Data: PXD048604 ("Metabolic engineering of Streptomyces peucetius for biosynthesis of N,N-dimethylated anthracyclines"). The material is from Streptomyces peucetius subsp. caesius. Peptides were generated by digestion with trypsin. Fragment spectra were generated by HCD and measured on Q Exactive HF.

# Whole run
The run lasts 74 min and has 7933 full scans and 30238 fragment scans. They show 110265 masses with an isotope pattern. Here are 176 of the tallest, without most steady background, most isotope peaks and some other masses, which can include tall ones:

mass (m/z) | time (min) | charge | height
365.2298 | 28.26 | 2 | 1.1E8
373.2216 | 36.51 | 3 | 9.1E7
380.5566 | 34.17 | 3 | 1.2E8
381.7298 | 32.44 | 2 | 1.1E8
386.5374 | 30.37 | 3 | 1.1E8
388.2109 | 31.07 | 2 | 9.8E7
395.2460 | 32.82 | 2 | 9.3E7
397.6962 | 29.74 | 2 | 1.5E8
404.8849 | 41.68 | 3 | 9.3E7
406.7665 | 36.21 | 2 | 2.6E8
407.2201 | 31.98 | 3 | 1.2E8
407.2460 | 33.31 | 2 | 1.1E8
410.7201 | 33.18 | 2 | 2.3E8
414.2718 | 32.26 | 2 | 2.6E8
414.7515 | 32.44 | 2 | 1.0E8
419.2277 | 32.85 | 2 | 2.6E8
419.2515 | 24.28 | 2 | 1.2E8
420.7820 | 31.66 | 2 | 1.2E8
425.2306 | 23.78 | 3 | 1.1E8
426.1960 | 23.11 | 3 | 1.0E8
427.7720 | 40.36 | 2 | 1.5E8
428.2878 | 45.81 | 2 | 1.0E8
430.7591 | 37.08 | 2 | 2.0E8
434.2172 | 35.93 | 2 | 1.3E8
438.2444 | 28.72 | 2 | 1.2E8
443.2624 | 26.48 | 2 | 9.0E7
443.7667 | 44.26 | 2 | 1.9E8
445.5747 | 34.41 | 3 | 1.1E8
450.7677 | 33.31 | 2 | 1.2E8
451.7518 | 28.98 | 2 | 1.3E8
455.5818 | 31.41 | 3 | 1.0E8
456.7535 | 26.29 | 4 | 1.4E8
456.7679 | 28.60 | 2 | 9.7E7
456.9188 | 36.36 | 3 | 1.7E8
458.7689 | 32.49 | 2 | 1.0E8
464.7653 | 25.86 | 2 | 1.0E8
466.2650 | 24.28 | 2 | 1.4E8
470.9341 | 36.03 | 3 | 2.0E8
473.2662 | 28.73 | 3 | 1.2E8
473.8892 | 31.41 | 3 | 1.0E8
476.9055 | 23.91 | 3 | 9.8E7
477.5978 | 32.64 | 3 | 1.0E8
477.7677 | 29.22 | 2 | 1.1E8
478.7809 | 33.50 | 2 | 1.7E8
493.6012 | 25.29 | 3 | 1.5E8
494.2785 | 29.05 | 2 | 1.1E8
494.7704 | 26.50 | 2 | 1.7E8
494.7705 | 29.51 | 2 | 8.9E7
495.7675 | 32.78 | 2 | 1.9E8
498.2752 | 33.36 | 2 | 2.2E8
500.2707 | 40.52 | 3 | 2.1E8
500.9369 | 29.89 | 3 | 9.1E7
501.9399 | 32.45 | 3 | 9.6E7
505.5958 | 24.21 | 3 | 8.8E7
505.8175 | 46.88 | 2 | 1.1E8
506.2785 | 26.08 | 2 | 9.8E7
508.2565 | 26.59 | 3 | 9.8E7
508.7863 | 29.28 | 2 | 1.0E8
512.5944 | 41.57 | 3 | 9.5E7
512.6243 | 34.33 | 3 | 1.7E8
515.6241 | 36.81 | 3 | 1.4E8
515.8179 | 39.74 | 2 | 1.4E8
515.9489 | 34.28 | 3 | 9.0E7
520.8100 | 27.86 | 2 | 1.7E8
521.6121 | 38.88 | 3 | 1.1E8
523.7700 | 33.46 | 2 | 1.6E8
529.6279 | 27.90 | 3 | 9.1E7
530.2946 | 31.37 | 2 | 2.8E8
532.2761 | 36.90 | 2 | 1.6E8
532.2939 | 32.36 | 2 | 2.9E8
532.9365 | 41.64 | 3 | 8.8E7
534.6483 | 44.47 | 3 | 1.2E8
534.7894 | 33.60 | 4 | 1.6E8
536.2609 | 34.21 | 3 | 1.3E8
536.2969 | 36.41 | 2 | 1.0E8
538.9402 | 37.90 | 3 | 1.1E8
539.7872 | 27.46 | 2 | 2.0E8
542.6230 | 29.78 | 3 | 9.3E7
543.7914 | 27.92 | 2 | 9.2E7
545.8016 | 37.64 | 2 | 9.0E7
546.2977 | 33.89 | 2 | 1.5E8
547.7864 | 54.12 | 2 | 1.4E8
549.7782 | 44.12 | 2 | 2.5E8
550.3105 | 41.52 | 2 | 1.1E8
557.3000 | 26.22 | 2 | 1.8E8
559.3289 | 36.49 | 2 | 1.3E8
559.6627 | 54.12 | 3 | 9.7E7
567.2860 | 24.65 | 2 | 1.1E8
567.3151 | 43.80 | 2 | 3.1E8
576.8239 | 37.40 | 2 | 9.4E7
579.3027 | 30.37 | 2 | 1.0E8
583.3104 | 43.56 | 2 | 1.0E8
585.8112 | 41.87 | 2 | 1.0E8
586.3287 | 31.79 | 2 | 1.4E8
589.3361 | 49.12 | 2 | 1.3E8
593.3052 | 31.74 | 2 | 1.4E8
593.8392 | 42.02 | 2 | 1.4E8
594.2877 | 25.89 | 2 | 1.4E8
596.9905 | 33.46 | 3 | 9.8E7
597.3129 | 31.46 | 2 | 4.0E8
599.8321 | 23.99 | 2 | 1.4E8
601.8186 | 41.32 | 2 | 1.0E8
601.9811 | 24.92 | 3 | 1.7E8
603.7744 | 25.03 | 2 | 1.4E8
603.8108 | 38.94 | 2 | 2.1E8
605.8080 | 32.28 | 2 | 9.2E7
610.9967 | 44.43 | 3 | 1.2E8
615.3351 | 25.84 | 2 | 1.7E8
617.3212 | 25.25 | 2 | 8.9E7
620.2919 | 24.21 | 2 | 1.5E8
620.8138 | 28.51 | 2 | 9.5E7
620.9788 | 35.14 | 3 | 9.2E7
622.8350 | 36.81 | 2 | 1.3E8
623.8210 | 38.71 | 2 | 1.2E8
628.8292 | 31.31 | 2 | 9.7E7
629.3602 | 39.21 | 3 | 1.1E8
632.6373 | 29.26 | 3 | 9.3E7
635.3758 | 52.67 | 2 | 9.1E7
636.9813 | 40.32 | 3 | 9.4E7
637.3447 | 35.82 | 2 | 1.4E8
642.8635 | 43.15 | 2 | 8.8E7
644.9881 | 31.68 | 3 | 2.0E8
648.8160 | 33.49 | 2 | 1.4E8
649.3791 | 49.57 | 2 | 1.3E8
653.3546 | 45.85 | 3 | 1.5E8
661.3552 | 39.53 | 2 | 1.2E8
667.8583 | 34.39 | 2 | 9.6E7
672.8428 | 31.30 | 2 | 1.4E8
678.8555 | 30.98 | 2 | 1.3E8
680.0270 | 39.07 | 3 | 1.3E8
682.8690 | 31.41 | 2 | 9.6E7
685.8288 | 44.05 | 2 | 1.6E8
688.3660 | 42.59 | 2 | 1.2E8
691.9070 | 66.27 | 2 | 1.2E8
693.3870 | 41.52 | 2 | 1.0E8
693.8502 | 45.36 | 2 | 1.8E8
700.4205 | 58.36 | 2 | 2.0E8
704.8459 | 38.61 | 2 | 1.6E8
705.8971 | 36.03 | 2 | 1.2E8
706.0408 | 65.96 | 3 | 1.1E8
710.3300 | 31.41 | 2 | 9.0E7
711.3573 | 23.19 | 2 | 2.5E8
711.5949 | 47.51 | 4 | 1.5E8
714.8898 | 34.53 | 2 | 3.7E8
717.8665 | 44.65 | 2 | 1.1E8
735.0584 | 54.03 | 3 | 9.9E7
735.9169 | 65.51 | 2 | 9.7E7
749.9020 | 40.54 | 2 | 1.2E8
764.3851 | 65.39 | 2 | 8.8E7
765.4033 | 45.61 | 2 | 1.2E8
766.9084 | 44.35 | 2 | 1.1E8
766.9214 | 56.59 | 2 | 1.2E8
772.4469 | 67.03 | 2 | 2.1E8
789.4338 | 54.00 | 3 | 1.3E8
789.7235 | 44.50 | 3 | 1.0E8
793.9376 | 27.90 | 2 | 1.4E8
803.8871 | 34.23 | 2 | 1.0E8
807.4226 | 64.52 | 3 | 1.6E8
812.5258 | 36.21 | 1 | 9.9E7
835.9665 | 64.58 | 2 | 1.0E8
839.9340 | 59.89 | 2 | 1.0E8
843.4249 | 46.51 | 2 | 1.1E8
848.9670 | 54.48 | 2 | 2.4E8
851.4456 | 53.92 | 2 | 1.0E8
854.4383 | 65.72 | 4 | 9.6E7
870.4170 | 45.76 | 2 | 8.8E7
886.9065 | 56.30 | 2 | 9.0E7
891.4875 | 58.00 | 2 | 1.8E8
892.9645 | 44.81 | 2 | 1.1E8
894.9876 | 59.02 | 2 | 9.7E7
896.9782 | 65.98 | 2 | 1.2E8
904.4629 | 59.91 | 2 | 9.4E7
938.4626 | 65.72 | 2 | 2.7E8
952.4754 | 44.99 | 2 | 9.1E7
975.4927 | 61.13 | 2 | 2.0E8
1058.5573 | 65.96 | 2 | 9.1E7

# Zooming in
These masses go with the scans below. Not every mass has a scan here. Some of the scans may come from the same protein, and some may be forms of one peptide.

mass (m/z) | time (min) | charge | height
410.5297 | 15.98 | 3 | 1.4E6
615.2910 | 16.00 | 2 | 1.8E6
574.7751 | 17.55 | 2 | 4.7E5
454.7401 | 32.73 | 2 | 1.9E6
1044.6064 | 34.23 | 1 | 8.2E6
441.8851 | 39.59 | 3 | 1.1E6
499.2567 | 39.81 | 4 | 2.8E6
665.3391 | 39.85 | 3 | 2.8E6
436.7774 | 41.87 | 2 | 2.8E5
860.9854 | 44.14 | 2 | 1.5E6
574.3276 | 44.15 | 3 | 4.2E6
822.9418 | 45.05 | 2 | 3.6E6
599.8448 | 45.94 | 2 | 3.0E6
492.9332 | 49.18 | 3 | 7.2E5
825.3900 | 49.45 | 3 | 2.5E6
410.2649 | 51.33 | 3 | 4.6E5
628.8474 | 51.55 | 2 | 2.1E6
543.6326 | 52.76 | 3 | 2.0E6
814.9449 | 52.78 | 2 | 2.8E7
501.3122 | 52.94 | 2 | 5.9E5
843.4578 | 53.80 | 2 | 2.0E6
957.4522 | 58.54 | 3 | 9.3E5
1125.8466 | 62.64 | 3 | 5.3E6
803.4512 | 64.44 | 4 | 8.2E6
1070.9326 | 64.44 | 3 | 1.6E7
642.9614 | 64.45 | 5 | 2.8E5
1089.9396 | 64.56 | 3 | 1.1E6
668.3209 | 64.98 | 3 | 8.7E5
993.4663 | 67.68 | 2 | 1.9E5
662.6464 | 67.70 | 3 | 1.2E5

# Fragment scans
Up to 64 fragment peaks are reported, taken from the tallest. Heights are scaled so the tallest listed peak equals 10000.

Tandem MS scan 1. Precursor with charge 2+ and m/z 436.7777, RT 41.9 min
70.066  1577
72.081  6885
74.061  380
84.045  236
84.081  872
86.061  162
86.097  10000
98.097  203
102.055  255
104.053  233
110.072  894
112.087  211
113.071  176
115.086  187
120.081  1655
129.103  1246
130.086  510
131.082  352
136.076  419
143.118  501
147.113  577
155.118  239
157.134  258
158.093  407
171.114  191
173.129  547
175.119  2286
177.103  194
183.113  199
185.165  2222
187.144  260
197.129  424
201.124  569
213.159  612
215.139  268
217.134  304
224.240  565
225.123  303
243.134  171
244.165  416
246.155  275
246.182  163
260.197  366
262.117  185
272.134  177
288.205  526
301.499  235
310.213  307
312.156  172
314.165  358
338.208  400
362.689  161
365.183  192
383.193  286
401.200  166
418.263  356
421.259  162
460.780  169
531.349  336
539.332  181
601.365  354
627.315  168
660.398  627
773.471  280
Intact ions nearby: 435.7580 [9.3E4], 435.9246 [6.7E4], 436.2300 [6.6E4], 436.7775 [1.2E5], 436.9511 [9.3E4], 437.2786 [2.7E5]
Fragment matches: 72.081 [immonium V]; 84.045 [immonium E-H2O]; 84.081 [immonium K-NH3]; 86.097 [immonium L/I]; 102.055 [immonium E]; 129.103 [y1-H2O]; 130.086 [y1-NH3]; 147.113 [y1]; 185.165 [a2]; 201.124 [y4-NH3++]; 213.159 [b2]; 215.139 [internal-LE-CO]; 225.123 [internal-LE-H2O]; 243.134 [internal-LE]; 260.197 [y2]; 401.200 [internal-ELSA]; 418.263 [y4]; 531.349 [y5]; 660.398 [y6]; 773.471 [y7]
Peptide matches:
#1 VLELSALK: 99%

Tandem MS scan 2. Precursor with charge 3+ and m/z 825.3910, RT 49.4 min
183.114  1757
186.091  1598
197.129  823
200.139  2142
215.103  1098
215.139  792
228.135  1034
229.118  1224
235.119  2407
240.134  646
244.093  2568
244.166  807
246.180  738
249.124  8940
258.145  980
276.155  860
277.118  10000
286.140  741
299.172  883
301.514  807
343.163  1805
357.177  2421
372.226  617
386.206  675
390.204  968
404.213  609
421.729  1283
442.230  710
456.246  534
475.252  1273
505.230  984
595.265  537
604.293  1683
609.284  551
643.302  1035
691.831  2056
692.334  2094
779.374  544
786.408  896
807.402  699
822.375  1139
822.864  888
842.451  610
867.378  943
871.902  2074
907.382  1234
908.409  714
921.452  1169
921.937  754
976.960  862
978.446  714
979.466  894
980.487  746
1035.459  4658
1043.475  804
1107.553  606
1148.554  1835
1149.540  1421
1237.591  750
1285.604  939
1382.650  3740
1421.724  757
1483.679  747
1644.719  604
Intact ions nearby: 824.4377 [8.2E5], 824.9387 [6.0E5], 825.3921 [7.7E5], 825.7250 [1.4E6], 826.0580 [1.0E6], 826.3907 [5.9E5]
Fragment matches: 200.139 [internal-QV-CO]; 228.135 [internal-QV]; 229.118 [internal-LD]; 235.119 [internal-PH]; 244.093 [internal-DQ]; 249.124 [a2]; 258.145 [y2-H2O]; 276.155 [y2]; 277.118 [b2]; 343.163 [internal-DQV]; 357.177 [internal-LDQ]; 386.206 [y3-H2O]; 390.204 [b3]; 404.213 [y3]; 442.230 [internal-DQVV]; 456.246 [internal-LDQV]; 475.252 [y4]; 505.230 [b4]; 604.293 [y5]; 643.302 [y12++]; 691.831 [y13++]; 692.334 [y13++ iso1]; 822.375 [y15++]; 871.902 [y16++]; 921.452 [y17++]; 976.960 [y18-NH3++]; 978.446 [y9]; 1035.459 [y10]; 1148.554 [y11]; 1285.604 [y12]; 1382.650 [y13]; 1483.679 [y14]
Peptide matches:
#1 FELDQVVC[Carbamidomethyl]TPHLGASTDEAQEK: 99%

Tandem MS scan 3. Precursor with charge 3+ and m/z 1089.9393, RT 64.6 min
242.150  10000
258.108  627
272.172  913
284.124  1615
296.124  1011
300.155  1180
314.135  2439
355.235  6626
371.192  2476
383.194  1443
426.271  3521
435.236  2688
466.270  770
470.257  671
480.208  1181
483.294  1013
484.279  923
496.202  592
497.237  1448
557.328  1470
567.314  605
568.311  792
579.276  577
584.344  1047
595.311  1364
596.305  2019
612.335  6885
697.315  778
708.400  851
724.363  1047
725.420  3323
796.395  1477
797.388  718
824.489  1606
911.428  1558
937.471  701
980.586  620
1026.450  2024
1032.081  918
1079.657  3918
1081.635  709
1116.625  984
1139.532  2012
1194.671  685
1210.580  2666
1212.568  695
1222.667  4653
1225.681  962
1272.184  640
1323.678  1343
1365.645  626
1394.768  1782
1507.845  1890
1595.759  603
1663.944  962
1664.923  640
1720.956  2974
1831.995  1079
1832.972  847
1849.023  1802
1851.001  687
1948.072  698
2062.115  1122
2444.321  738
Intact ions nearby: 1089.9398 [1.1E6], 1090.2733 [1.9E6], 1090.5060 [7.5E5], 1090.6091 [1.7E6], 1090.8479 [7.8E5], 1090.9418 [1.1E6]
Fragment matches: 242.150 [b2]; 258.108 [internal-AGE]; 284.124 [internal-PDA]; 300.155 [internal-GEL]; 355.235 [b3]; 371.192 [internal-LAGE]; 383.194 [internal-VPDA]; 426.271 [b4]; 483.294 [b5]; 497.237 [internal-PDAVN]; 557.328 [y5]; 584.344 [a6]; 596.305 [internal-PDAVNV]; 612.335 [b6]; 725.420 [b7]; 824.489 [b8]; 980.586 [y9]; 1079.657 [y10]; 1116.625 [y22++]; 1194.671 [y11]; 1222.667 [b24++]; 1272.184 [y25++]; 1394.768 [y13]; 1507.845 [y14]; 1663.944 [y16]; 1720.956 [y17]; 1831.995 [y18-NH3]; 1849.023 [y18]; 1948.072 [y19]; 2062.115 [y20]; 2444.321 [b24]
Peptide matches:
#1 [Carbamidomethyl]-LALAGELVPDAVNVQGGVIAEDVRPGLPLAEK: 75%

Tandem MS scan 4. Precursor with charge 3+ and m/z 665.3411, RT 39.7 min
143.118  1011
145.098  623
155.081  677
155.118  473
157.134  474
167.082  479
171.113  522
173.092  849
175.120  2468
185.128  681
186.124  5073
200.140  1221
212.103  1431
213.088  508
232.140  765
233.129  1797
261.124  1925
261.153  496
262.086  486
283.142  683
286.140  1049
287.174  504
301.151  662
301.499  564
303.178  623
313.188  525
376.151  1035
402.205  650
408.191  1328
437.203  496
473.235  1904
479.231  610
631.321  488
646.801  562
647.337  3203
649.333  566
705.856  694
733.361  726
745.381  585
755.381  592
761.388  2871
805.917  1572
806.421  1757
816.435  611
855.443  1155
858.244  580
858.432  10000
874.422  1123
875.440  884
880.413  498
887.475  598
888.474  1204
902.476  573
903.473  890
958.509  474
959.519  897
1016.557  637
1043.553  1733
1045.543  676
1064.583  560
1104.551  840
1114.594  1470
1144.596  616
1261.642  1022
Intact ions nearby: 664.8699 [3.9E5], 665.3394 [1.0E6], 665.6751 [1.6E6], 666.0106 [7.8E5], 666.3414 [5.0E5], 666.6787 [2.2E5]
Fragment matches: 145.098 [a2]; 155.081 [b2-H2O]; 173.092 [b2]; 175.120 [y1]; 186.124 [internal-GK]; 212.103 [b3-H2O]; 213.088 [internal-DP]; 233.129 [internal-PY-CO]; 261.124 [internal-PY]; 287.174 [internal-TGK]; 301.151 [internal-GKD]; 376.151 [internal-DPY]; 408.191 [internal-PYF]; 437.203 [y3]; 473.235 [b5]; 479.231 [internal-PYFA]; 631.321 [y11++]; 647.337 [y5]; 733.361 [b7]; 761.388 [y6]; 858.432 [y7]; 874.422 [y15-NH3++]; 880.413 [b8]; 1043.553 [y9]; 1114.594 [y10]; 1261.642 [y11]
Peptide matches:
#1 ATGKDPYFAGKPNPLMMR: 99%

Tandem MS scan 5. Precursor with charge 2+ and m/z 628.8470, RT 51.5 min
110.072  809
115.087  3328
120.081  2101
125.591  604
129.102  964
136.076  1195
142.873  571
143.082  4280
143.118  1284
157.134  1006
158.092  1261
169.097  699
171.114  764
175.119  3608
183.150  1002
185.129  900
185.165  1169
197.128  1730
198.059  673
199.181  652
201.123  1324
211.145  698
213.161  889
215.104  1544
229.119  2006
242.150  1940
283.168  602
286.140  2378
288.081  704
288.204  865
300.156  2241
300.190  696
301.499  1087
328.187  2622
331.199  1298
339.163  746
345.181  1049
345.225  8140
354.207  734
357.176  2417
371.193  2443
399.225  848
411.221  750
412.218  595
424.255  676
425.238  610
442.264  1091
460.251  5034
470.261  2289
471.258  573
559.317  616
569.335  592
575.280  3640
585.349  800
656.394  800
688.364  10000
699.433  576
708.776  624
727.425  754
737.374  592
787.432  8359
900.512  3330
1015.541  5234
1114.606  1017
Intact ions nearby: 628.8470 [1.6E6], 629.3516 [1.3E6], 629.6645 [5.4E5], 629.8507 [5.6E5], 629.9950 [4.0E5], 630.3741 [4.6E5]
Fragment matches: 115.087 [a2]; 143.082 [b2]; 143.118 [internal-AV-CO]; 158.092 [y1-NH3]; 171.114 [internal-AV]; 175.119 [y1]; 185.165 [internal-LV-CO]; 201.123 [internal-DL-CO]; 213.161 [internal-LV]; 215.104 [internal-VD]; 229.119 [internal-DL]; 242.150 [b3]; 286.140 [internal-AVD]; 288.081 [internal-DDG]; 288.204 [y2]; 328.187 [internal-VDL]; 339.163 [b4-H2O]; 345.225 [y3]; 357.176 [b4]; 399.225 [internal-AVDL]; 442.264 [a5]; 460.251 [y4]; 470.261 [b5]; 569.335 [b6]; 575.280 [y5]; 688.364 [y6]; 787.432 [y7]; 900.512 [y8]; 1015.541 [y9]; 1114.606 [y10]
Peptide matches:
#1 AAVDLVLDDGLR: 99%

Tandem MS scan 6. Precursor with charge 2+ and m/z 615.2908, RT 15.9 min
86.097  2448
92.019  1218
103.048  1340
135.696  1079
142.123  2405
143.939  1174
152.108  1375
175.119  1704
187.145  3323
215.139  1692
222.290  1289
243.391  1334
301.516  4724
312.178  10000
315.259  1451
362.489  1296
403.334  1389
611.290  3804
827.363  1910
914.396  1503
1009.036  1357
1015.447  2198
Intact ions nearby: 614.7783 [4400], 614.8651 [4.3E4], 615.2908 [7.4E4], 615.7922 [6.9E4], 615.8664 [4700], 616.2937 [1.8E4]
Fragment matches: 86.097 [immonium L/I]; 175.119 [y1]; 187.145 [a2]; 215.139 [b2]; 312.178 [y2]; 611.290 [y5]; 827.363 [y7]; 914.396 [y8]; 1015.447 [y9]
Peptide matches:
#1 LTTSSESPDHR: 99%

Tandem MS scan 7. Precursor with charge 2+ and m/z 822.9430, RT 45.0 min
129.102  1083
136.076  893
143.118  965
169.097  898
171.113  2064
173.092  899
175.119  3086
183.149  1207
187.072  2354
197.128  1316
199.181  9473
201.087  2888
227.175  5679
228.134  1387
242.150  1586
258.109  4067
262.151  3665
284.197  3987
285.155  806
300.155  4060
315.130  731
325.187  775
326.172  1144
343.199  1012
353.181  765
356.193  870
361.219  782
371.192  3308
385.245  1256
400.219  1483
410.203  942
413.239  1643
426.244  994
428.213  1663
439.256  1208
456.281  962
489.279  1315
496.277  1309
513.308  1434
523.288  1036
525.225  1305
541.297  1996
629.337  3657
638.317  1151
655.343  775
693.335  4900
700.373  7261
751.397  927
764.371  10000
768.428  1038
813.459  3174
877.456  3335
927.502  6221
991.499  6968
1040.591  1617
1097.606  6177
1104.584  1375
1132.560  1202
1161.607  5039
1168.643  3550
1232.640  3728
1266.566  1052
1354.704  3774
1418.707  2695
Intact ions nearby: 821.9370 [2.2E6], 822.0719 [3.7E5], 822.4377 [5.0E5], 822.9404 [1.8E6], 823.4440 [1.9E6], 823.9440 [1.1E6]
Fragment matches: 143.118 [internal-LG-CO]; 171.113 [internal-LG]; 173.092 [internal-EA-CO]; 175.119 [y1]; 187.072 [internal-GE]; 199.181 [a2]; 201.087 [internal-EA]; 227.175 [b2]; 228.134 [internal-LN]; 242.150 [internal-AGL]; 258.109 [internal-GEA]; 262.151 [y2]; 284.197 [b3]; 285.155 [internal-GLN]; 300.155 [internal-LGE]; 315.130 [internal-GEAG]; 356.193 [internal-AGLN]; 361.219 [y3]; 371.192 [internal-LGEA]; 385.245 [a4]; 413.239 [b4]; 489.279 [y4]; 523.288 [b6-H2O]; 541.297 [b6]; 629.337 [y6-CH4SO]; 693.335 [y6]; 700.373 [y7-CH4SO]; 751.397 [b8-NH3]; 764.371 [y7]; 768.428 [b8]; 813.459 [y8-CH4SO]; 877.456 [y8]; 927.502 [y9-CH4SO]; 991.499 [y9]; 1040.591 [y10-CH4SO]; 1097.606 [y11-CH4SO]; 1104.584 [y10]; 1161.607 [y11]; 1168.643 [y12-CH4SO]; 1232.640 [y12]; 1354.704 [y14-CH4SO]; 1418.707 [y14]
Peptide matches:
#1 ILGEAGLNIAGM[Oxidation]QVSR: 99%

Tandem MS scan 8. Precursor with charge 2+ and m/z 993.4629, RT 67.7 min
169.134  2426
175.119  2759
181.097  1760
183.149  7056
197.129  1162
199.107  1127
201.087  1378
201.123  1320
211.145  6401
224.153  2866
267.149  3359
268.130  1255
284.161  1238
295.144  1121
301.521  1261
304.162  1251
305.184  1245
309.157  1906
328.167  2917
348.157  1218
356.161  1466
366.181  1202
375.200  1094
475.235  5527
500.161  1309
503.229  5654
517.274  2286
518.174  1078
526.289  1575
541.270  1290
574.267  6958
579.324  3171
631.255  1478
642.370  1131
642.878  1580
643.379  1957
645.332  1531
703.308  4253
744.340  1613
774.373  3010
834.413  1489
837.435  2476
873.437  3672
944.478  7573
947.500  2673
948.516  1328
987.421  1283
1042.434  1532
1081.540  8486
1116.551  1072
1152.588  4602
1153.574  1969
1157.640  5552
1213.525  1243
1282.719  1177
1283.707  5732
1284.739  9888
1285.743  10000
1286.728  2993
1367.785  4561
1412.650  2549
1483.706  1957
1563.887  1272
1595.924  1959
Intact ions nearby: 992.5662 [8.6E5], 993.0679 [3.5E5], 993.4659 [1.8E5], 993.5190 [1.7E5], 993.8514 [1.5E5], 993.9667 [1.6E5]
Fragment matches: 175.119 [y1]; 181.097 [a2]; 304.162 [y2]; 328.167 [a3]; 348.157 [internal-FAE]; 356.161 [b3]; 366.181 [internal-FFA]; 375.200 [y3]; 475.235 [a4]; 503.229 [b4]; 517.274 [y5]; 541.270 [y10++]; 574.267 [b5]; 645.332 [y6]; 703.308 [b6]; 774.373 [y7]; 873.437 [y8]; 944.478 [y9]; 1042.434 [b9]; 1081.540 [y10]; 1152.588 [y11]; 1412.650 [y13]; 1483.706 [y14]
Peptide matches:
#1 [Gln->pyro-Glu]-QPFFAEMAHAVEQAAAER: 99%

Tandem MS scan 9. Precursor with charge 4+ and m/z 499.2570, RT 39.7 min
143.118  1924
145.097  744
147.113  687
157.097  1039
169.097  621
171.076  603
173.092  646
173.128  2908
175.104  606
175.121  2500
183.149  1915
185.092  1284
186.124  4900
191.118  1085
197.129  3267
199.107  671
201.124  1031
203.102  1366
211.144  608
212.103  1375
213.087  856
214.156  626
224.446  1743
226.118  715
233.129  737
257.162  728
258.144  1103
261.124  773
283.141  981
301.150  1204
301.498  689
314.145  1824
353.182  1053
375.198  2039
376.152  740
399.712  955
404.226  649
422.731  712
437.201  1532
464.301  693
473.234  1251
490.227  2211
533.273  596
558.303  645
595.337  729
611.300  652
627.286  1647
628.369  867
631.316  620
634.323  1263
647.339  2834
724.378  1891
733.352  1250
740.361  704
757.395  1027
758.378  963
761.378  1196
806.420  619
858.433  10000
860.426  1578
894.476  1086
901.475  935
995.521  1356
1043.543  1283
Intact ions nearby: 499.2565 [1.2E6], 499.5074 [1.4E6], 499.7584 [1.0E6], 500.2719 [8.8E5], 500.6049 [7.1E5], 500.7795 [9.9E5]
The same neutral mass as scan 4, in a different charge state and at about the same time. Shared peaks include scan 4's b5, b7, y1, y3, y5, y6, y7 and y9.
Fragment matches: 145.097 [a2]; 173.092 [b2]; 175.121 [y1]; 212.103 [b3-H2O]; 257.162 [internal-AGK]; 301.150 [internal-GKD]; 376.152 [internal-DPY]; 404.226 [internal-FAGK]; 437.201 [y3]; 473.234 [b5]; 647.339 [y5]; 733.352 [b7]; 761.378 [y6]; 858.433 [y7]; 1043.543 [y9]
Peptide matches:
#1 ATGKDPYFAGKPNPLMMR: 99%

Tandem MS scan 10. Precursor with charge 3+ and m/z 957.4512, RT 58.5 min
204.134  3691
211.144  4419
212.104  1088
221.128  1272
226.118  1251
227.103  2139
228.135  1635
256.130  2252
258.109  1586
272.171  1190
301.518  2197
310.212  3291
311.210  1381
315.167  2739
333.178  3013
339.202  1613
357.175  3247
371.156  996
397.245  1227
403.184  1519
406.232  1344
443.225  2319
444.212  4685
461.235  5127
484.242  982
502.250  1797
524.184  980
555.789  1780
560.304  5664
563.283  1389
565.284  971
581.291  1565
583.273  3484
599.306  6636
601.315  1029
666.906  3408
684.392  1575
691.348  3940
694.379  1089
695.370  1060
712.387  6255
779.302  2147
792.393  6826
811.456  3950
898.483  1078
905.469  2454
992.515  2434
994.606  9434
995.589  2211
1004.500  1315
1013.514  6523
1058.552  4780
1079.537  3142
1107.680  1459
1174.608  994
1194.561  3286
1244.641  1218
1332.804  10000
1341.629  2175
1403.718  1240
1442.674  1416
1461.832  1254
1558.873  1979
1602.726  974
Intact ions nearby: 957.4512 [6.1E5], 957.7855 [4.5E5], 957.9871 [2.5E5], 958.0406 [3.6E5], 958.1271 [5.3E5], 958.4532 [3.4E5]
Fragment matches: 204.134 [y2]; 211.144 [b2]; 228.135 [internal-VQ]; 256.130 [internal-PAS]; 258.109 [internal-QE]; 310.212 [b3]; 315.167 [y3-H2O]; 333.178 [y3]; 357.175 [internal-VQE]; 371.156 [internal-SDPA]; 397.245 [b4]; 403.184 [internal-SSDI]; 443.225 [y4-H2O]; 444.212 [y4-NH3]; 461.235 [y4]; 524.184 [internal-C[Carbamidomethyl]TFD]; 560.304 [y5]; 581.291 [b6-H2O]; 599.306 [b6]; 684.392 [a7]; 691.348 [y6]; 694.379 [b7-H2O]; 712.387 [b7]; 792.393 [y7]; 811.456 [b8]; 898.483 [b9]; 905.469 [y8]; 992.515 [y9]; 1013.514 [b10]; 1079.537 [y10]; 1194.561 [y11]; 1341.629 [y12]; 1442.674 [y13]; 1602.726 [y14]
Peptide matches:
#1 PIVSSDIVSDPASC[Carbamidomethyl]TFDSSLTMVQEGK: 99%

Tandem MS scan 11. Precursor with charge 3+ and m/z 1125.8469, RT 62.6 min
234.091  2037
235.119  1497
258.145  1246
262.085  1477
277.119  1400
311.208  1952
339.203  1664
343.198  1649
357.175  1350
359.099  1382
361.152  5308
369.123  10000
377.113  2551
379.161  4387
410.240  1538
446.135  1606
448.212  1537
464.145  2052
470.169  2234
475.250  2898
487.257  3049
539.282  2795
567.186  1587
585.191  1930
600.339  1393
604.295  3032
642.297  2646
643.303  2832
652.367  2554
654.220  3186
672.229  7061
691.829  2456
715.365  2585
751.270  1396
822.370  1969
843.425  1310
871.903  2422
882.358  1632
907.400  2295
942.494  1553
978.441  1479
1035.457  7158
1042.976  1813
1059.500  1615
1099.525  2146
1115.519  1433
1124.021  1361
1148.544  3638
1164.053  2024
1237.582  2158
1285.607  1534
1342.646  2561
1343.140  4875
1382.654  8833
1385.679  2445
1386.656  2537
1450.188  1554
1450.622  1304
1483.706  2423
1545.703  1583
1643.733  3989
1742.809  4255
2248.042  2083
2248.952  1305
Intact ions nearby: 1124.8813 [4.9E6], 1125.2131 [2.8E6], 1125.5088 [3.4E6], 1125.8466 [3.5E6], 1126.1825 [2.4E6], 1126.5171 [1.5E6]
Fragment matches: 234.091 [internal-C[Carbamidomethyl]T-CO]; 235.119 [internal-PH]; 258.145 [y2-H2O]; 262.085 [internal-C[Carbamidomethyl]T]; 277.119 [internal-FE]; 357.175 [internal-LDQ]; 359.099 [internal-C[Carbamidomethyl]TD-H2O]; 361.152 [internal-VC[Carbamidomethyl]T]; 369.123 [b3-H2O]; 377.113 [internal-C[Carbamidomethyl]TD]; 464.145 [internal-C[Carbamidomethyl]TDS]; 470.169 [b4-H2O]; 475.250 [y4]; 487.257 [internal-PLFE]; 585.191 [b5-H2O]; 600.339 [internal-PLFEL]; 604.295 [y5]; 643.303 [y12++]; 672.229 [b6-H2O]; 691.829 [y13++]; 715.365 [internal-PLFELD]; 822.370 [y15++]; 871.903 [y16++]; 882.358 [b8-H2O]; 907.400 [y8]; 978.441 [y9]; 1035.457 [y10]; 1042.976 [y19++]; 1099.525 [y20++]; 1148.544 [y11]; 1164.053 [y21++]; 1237.582 [y22++]; 1285.607 [y12]; 1342.646 [y24++]; 1343.140 [y24++ iso1]; 1382.654 [y13]; 1483.706 [y14]; 1643.733 [y15]; 1742.809 [y16]
Peptide matches:
#1 EPC[Carbamidomethyl]TDSPLFELDQVVC[Carbamidomethyl]TPHLGASTDEAQEK as its M+2 isotope: 99%

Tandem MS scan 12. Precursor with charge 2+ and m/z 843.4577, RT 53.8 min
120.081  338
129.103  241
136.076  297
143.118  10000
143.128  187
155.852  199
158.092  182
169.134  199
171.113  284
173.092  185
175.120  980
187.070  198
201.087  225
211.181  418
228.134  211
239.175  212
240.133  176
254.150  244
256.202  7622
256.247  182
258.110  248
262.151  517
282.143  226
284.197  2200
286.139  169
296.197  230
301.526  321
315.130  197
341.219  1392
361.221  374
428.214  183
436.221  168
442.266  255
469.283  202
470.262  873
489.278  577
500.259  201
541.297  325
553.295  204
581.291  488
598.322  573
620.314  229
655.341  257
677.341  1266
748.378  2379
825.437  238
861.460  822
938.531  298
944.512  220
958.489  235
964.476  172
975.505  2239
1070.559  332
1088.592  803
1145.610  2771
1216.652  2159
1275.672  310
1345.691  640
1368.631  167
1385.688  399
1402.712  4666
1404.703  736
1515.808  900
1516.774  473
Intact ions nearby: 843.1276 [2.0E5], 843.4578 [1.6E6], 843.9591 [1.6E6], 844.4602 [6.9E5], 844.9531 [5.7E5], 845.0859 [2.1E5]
Against scan 7, the neutral mass is about 41.03 Da heavier. Shared peaks include that scan's y1, y2, y3 and y4. Moved by the same mass: that scan's y10 to 1145.610 (y11 here).
Fragment matches: 143.118 [a1]; 158.092 [y1-NH3]; 171.113 [b1]; 173.092 [internal-EA-CO]; 175.120 [y1]; 187.070 [internal-GE]; 201.087 [internal-EA]; 228.134 [internal-LN]; 256.202 [a2]; 258.110 [internal-GEA]; 262.151 [y2]; 284.197 [b2]; 315.130 [internal-GEAG]; 341.219 [b3]; 361.221 [y3]; 442.266 [a4]; 470.262 [b4]; 489.278 [y4]; 541.297 [b5]; 598.322 [b6]; 620.314 [y5]; 677.341 [y6]; 748.378 [y7]; 861.460 [y8]; 938.531 [b9]; 975.505 [y9]; 1088.592 [y10]; 1145.610 [y11]; 1216.652 [y12]; 1345.691 [y13]; 1385.688 [y14-NH3]; 1402.712 [y14]; 1515.808 [y15]
Peptide matches:
#1 [Carbamidomethyl]-ILGEAGLNIAGMQVSR: 80%

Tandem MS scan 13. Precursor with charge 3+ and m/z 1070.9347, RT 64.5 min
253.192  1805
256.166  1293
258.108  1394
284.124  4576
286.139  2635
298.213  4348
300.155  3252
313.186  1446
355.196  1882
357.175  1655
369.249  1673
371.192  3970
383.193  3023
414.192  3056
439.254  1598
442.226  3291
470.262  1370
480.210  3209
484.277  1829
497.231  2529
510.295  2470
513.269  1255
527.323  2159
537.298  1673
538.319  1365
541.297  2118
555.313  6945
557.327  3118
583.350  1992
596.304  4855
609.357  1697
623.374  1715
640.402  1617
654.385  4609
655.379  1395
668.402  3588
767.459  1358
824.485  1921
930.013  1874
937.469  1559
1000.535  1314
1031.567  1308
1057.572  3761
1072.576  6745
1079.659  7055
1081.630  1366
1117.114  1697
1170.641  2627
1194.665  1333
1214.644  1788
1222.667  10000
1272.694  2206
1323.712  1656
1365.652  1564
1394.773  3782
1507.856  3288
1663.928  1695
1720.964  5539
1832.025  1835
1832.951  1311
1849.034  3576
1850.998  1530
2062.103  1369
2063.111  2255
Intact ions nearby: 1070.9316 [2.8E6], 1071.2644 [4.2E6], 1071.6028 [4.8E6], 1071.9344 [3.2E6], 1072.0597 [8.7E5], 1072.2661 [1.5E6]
Fragment matches: 256.166 [internal-ALA]; 258.108 [internal-AGE]; 284.124 [internal-PDA]; 286.139 [internal-DAV]; 298.213 [b3]; 300.155 [internal-GEL]; 313.186 [internal-VNV]; 369.249 [b4]; 371.192 [internal-LAGE]; 383.193 [internal-VPDA]; 439.254 [internal-ELVP]; 497.231 [internal-PDAVN]; 537.298 [b6-H2O]; 555.313 [b6]; 557.327 [y5]; 596.304 [internal-PDAVNV]; 640.402 [a7]; 668.402 [b7]; 767.459 [b8]; 824.485 [y8]; 1031.567 [y20++]; 1072.576 [y21-NH3++]; 1079.659 [y10]; 1194.665 [y11]; 1222.667 [y24++]; 1323.712 [y12]; 1394.773 [y13]; 1507.856 [y14]; 1663.928 [y16]; 1720.964 [y17]; 1832.025 [y18-NH3]; 1849.034 [y18]; 2062.103 [y20]; 2063.111 [y20 iso1]
Peptide matches:
#1 LALAGELVPDAVNVQGGVIAEDVRPGLPLAEK: 99%

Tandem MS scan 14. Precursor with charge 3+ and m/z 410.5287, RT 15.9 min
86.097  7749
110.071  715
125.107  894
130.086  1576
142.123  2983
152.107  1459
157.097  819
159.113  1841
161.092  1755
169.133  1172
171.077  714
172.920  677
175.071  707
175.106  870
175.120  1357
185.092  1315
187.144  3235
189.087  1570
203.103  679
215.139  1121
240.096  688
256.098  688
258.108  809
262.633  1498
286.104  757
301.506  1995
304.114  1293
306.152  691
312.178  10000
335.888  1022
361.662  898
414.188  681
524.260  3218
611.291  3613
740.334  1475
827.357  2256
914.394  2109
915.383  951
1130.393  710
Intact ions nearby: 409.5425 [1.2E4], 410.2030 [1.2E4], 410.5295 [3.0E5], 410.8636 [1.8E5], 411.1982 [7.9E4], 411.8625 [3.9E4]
The same neutral mass as scan 6, in a different charge state and at about the same time. Recurring here: that scan's b2, y1, y2, y5, y7 and y8.
Fragment matches: 86.097 [immonium L/I]; 110.071 [immonium H]; 157.097 [internal-SP-CO]; 161.092 [internal-TS-CO]; 171.077 [internal-TS-H2O]; 175.071 [internal-SS]; 175.120 [y1]; 185.092 [internal-SP]; 187.144 [a2]; 189.087 [internal-TS]; 203.103 [internal-TT]; 215.139 [b2]; 262.633 [y4++]; 286.104 [internal-SSE-H2O]; 304.114 [internal-SSE]; 306.152 [y5++]; 312.178 [y2]; 361.662 [y6-H2O++]; 414.188 [y7++]; 524.260 [y4]; 611.291 [y5]; 740.334 [y6]; 827.357 [y7]; 914.394 [y8]
Peptide matches:
#1 LTTSSESPDHR: 90%

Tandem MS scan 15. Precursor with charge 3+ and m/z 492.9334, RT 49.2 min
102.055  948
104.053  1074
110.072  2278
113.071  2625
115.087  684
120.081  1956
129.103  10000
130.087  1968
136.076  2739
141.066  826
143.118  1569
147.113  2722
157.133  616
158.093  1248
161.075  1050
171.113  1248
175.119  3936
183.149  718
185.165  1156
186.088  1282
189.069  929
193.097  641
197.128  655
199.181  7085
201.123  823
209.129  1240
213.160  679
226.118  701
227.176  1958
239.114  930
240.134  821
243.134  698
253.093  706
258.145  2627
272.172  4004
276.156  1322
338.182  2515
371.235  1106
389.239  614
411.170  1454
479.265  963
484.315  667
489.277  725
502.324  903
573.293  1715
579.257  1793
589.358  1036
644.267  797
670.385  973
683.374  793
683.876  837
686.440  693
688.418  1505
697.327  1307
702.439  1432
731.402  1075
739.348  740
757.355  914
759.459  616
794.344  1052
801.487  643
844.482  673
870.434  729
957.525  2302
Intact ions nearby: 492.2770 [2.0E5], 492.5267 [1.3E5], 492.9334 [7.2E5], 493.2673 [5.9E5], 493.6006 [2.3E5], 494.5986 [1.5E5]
Fragment matches: 102.055 [immonium E]; 104.053 [immonium M]; 158.093 [y1-NH3]; 175.119 [y1]; 226.118 [b3-H2O]; 579.257 [y5]; 794.344 [y7]
Peptide matches:
#1 VSGLILVSQGMSER as its M+1 isotope: 50%

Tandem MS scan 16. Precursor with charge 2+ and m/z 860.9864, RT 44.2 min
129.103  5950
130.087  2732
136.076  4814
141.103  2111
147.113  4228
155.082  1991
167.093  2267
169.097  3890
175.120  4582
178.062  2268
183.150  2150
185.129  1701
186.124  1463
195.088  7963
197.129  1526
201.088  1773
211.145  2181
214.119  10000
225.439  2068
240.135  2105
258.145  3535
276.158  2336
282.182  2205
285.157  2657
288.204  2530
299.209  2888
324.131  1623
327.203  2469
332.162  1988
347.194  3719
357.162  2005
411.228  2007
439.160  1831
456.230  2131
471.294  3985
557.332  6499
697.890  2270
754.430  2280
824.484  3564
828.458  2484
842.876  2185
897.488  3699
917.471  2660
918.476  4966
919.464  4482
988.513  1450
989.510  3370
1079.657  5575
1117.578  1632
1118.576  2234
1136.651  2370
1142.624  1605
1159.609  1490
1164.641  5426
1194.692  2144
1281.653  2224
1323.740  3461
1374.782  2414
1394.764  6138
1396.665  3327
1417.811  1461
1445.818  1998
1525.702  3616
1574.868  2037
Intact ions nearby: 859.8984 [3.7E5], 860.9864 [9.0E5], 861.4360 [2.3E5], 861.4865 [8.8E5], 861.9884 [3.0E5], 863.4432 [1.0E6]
Relative to scan 13, this peptide measures about 1489.82 Da lighter. The peaks in common include scan 13's y5, y8, y10, y11, y12 and y13.
Fragment matches: 129.103 [y1-H2O]; 130.087 [y1-NH3]; 147.113 [y1]; 155.082 [internal-PG]; 183.150 [internal-LP-CO]; 185.129 [internal-IA]; 186.124 [a3]; 201.088 [internal-AE]; 211.145 [internal-LP]; 214.119 [b3]; 258.145 [y2-H2O]; 276.158 [y2]; 282.182 [internal-PLA]; 299.209 [a4]; 327.203 [b4]; 347.194 [y3]; 411.228 [internal-PLAE]; 557.332 [y5]; 697.890 [y13++]; 754.430 [y14++]; 824.484 [y8]; 897.488 [b9]; 1079.657 [y10]; 1136.651 [a12]; 1164.641 [b12]; 1194.692 [y11]; 1323.740 [y12]; 1374.782 [b14]; 1394.764 [y13]; 1445.818 [b15]; 1574.868 [b16]
Peptide matches:
#1 GGVIAEDVRPGLPLAEK: 99%

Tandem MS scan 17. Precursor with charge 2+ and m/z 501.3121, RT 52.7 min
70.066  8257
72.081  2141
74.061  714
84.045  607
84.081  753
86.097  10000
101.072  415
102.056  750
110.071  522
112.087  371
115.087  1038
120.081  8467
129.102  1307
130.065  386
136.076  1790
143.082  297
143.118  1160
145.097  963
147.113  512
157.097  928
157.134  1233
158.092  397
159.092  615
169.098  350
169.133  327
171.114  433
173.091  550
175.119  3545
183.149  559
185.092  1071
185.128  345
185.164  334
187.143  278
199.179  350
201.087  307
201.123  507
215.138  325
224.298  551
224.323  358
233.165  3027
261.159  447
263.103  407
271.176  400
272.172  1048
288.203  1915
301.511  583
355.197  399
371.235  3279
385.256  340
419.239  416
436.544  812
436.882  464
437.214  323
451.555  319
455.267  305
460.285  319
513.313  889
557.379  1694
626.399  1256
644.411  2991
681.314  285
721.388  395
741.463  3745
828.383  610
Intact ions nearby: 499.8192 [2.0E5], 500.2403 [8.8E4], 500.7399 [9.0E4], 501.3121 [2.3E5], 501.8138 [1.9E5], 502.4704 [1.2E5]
Fragment matches: 70.066 [immonium P]; 72.081 [immonium V]; 86.097 [immonium L/I]; 112.087 [immonium R-NH3]; 120.081 [immonium F]; 143.118 [internal-GL-CO]; 157.097 [internal-PS-CO]; 158.092 [y1-NH3]; 171.114 [internal-GL]; 175.119 [y1]; 185.092 [internal-PS]; 233.165 [a2]; 261.159 [b2]; 271.176 [y2-NH3]; 288.203 [y2]; 355.197 [internal-PSGL]; 371.235 [y7++]; 557.379 [y5]; 626.399 [y6-H2O]; 644.411 [y6]; 741.463 [y7]
Peptide matches:
#1 LFPSGLVIR: 75%

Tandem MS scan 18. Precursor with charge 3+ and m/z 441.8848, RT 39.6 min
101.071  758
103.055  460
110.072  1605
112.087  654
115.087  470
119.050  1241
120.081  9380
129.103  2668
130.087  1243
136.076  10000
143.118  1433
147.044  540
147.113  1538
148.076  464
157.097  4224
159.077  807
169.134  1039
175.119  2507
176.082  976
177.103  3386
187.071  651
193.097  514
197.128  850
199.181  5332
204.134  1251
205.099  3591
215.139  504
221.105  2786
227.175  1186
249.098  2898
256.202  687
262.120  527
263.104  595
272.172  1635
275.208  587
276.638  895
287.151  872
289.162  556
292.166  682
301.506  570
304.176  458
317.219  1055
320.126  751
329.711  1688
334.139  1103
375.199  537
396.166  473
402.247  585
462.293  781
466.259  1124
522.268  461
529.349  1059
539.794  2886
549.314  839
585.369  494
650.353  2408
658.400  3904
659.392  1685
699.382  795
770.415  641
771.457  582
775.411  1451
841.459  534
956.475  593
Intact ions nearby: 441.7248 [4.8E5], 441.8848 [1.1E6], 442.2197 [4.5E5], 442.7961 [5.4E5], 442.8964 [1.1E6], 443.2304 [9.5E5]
Fragment matches: 120.081 [immonium F]; 129.103 [y1-H2O]; 130.087 [y1-NH3]; 136.076 [immonium Y]; 147.113 [y1]; 193.097 [a2]; 275.208 [y2]; 320.126 [internal-GFD]; 334.139 [internal-FDA]; 699.382 [y5]; 770.415 [y6]; 841.459 [y7]; 956.475 [y8]
Peptide matches:
#1 YGFDAAFNYKK: 99%

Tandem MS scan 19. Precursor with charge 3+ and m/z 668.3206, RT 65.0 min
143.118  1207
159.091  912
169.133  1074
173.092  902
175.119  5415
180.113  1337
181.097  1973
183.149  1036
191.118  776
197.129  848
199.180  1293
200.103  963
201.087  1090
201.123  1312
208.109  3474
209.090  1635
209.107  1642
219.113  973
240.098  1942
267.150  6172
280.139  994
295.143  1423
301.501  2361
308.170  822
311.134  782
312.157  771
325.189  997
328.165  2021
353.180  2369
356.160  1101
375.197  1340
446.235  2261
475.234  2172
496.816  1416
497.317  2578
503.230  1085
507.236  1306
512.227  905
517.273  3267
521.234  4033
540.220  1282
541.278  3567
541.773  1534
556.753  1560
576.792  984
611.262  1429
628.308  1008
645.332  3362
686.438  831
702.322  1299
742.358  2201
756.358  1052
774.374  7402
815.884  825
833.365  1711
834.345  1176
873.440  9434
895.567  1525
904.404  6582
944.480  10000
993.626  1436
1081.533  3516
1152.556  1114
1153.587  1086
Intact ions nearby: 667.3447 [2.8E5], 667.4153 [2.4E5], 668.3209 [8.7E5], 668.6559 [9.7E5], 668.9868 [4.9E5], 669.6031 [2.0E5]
Relative to scan 8, the neutral mass is about 17.03 Da heavier. The peaks in common include that scan's y3, y5, y6, y7, y8, y9, y10 and y10++.
Fragment matches: 173.092 [internal-AE-CO]; 175.119 [y1]; 191.118 [internal-FA-CO]; 200.103 [internal-QA]; 201.087 [internal-AE]; 208.109 [b2-H2O]; 209.090 [b2-NH3]; 219.113 [internal-FA]; 267.150 [internal-FF-CO]; 280.139 [internal-AHA]; 295.143 [internal-FF]; 308.170 [internal-HAV]; 356.160 [b3-NH3]; 375.197 [y3]; 446.235 [y4]; 503.230 [b4-NH3]; 517.273 [y5]; 521.234 [b9-H2O++]; 541.278 [y10++]; 556.753 [b10-H2O++]; 576.792 [y11++]; 628.308 [y6-NH3]; 645.332 [y6]; 702.322 [b6-H2O]; 742.358 [y14++]; 756.358 [y7-H2O]; 774.374 [y7]; 815.884 [y15++]; 833.365 [b7-H2O]; 834.345 [b7-NH3]; 873.440 [y8]; 904.404 [b8-H2O]; 944.480 [y9]; 1081.533 [y10]
Peptide matches:
#1 QPFFAEMAHAVEQAAAER: 99%

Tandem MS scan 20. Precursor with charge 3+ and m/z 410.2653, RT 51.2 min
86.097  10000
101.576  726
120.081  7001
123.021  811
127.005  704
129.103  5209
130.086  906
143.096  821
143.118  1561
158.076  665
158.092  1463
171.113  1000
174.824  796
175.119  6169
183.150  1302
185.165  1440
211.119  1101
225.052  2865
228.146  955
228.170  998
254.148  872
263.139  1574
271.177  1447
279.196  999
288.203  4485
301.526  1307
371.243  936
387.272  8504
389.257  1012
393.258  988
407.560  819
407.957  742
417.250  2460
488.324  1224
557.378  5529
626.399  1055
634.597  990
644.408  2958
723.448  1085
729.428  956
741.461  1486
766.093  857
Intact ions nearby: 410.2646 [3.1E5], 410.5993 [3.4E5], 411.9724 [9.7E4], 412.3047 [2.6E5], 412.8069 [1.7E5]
Fragment matches: 86.097 [immonium L/I]; 120.081 [immonium F]; 143.118 [internal-GL-CO]; 158.092 [y1-NH3]; 171.113 [internal-GL]; 175.119 [y1]; 228.170 [b2]; 271.177 [y2-NH3]; 288.203 [y2]; 387.272 [y3]; 389.257 [internal-KLF]; 488.324 [b4]; 557.378 [y5]; 626.399 [y6-H2O]; 644.408 [y6]; 723.448 [y7-H2O]; 729.428 [b7]; 741.461 [y7]
Peptide matches:
#1 VKLFPSGLVIR: 98%

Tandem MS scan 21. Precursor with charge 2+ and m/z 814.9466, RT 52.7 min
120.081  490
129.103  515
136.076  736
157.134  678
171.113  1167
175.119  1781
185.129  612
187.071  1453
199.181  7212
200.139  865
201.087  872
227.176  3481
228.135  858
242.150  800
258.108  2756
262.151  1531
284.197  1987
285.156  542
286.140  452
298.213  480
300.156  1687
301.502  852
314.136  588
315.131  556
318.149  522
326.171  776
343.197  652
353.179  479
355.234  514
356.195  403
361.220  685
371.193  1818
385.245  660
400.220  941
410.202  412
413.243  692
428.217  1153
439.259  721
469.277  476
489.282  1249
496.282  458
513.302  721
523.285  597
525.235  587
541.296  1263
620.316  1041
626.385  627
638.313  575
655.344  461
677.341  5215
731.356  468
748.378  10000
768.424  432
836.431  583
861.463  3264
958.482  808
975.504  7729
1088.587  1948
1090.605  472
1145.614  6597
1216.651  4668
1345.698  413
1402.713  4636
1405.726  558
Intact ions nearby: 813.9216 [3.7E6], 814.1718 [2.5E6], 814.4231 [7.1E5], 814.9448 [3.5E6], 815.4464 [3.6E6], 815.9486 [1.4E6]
Against scan 7, the neutral mass is about 15.99 Da lighter. Recurring here: that scan's b3, b4, b6, b8, y1, y2, y3 and y4. Moved by the same mass: that scan's y6 to 677.341, y7 to 748.378, y8 to 861.463, y9 to 975.504, y10 to 1088.587.
Fragment matches: 157.134 [internal-IA-CO]; 171.113 [internal-LG]; 175.119 [y1]; 185.129 [internal-IA]; 187.071 [internal-GE]; 199.181 [a2]; 200.139 [internal-LN-CO]; 201.087 [internal-EA]; 227.176 [b2]; 228.135 [internal-LN]; 242.150 [internal-AGL]; 258.108 [internal-GEA]; 262.151 [y2]; 284.197 [b3]; 285.156 [internal-GLN]; 300.156 [internal-LGE]; 315.131 [internal-GEAG]; 356.195 [internal-AGLN]; 361.220 [y3]; 371.193 [internal-LGEA]; 385.245 [a4]; 413.243 [b4]; 489.282 [y4]; 513.302 [a6]; 523.285 [b6-H2O]; 541.296 [b6]; 620.316 [y5]; 677.341 [y6]; 731.356 [y7-NH3]; 748.378 [y7]; 768.424 [b8]; 861.463 [y8]; 958.482 [y9-NH3]; 975.504 [y9]; 1088.587 [y10]; 1145.614 [y11]; 1216.651 [y12]; 1345.698 [y13]; 1402.713 [y14]
Peptide matches:
#1 ILGEAGLNIAGMQVSR: 99%

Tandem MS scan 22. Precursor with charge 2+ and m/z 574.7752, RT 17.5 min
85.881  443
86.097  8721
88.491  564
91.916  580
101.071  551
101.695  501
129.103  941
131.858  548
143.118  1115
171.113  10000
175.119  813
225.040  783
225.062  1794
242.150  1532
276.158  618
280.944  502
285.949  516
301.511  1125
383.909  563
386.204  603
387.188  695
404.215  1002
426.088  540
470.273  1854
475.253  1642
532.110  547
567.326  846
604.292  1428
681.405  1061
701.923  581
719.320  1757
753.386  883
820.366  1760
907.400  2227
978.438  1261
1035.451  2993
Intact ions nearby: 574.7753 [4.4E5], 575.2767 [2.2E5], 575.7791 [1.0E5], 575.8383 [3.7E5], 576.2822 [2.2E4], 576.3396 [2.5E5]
Against scan 2, this peptide measures about 1325.62 Da lighter. The peaks in common include scan 2's y2, y3, y4, y5, y9 and y10.
Fragment matches: 86.097 [immonium L/I]; 101.071 [immonium Q]; 129.103 [y1-H2O]; 143.118 [a2]; 171.113 [b2]; 242.150 [b3]; 276.158 [y2]; 386.204 [y3-H2O]; 387.188 [y3-NH3]; 404.215 [y3]; 475.253 [y4]; 604.292 [y5]; 719.320 [y6]; 820.366 [y7]; 907.400 [y8]; 978.438 [y9]; 1035.451 [y10]
Peptide matches:
#1 LGASTDEAQEK: 99%

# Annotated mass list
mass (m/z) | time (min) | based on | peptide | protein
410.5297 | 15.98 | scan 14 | LTTSSESPDHR | serA
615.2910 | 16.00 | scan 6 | LTTSSESPDHR | serA
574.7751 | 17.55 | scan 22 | LGASTDEAQEK | serA
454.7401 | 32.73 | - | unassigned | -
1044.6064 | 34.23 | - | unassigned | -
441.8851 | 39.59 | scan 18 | YGFDAAFNYKK | -
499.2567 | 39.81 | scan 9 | ATGKDPYFAGKPNPLMMR | -
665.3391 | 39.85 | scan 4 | ATGKDPYFAGKPNPLMMR | -
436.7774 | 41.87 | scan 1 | VLELSALK | serA
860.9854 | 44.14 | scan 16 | GGVIAEDVRPGLPLAEK | serA
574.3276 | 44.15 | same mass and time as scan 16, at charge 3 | GGVIAEDVRPGLPLAEK | serA
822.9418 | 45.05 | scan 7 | ILGEAGLNIAGM[Oxidation]QVSR | serA
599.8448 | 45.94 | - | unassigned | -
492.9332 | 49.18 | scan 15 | VSGLILVSQGMSER as its M+1 isotope (uncertain) | LacI family transcriptional regulator (A0ABY6I7P5), if the peptide is right
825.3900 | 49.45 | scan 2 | FELDQVVC[Carbamidomethyl]TPHLGASTDEAQEK | serA
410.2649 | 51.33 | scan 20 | VKLFPSGLVIR | LacI family transcriptional regulator (A0ABY6I7P5)
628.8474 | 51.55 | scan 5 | AAVDLVLDDGLR | LacI family transcriptional regulator (A0ABY6I7P5)
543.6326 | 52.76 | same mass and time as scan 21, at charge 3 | ILGEAGLNIAGMQVSR | serA
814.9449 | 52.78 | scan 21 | ILGEAGLNIAGMQVSR | serA
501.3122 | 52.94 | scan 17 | LFPSGLVIR (uncertain) | LacI family transcriptional regulator (A0ABY6I7P5), if the peptide is right
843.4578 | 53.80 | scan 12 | [Carbamidomethyl]-ILGEAGLNIAGMQVSR (uncertain) | serA, if the peptide is right
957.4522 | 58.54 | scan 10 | PIVSSDIVSDPASC[Carbamidomethyl]TFDSSLTMVQEGK | -
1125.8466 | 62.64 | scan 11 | EPC[Carbamidomethyl]TDSPLFELDQVVC[Carbamidomethyl]TPHLGASTDEAQEK as its M+2 isotope | serA
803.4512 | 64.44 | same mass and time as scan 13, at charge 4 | LALAGELVPDAVNVQGGVIAEDVRPGLPLAEK | serA
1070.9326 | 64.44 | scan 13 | LALAGELVPDAVNVQGGVIAEDVRPGLPLAEK | serA
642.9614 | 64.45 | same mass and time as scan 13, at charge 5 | LALAGELVPDAVNVQGGVIAEDVRPGLPLAEK | serA
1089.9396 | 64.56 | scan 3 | [Carbamidomethyl]-LALAGELVPDAVNVQGGVIAEDVRPGLPLAEK (uncertain) | serA, if the peptide is right
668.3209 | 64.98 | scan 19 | QPFFAEMAHAVEQAAAER | LacI family transcriptional regulator (A0ABY6I7P5)
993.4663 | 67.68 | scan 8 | [Gln->pyro-Glu]-QPFFAEMAHAVEQAAAER | LacI family transcriptional regulator (A0ABY6I7P5)
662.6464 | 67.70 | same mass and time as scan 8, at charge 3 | [Gln->pyro-Glu]-QPFFAEMAHAVEQAAAER | LacI family transcriptional regulator (A0ABY6I7P5)

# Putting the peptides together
- Scans 1, 2, 6, 7, 11, 13, 14, 16, 21 and 22: 8 peptides of D-3-phosphoglycerate dehydrogenase (serA, A0ABY6IC59). These scans cover residues 262-291, 302-333, 364-371, 400-410 and 474-489 of its 530 residues. Scans 3 and 12 may belong here too.
- Scans 5, 8, 19 and 20: 3 peptides of LacI family transcriptional regulator (OGH68_16915, A0ABY6I7P5). These scans cover residues 74-91, 304-315 and 324-334 of its 343 residues. Scans 15 and 17 may belong here too.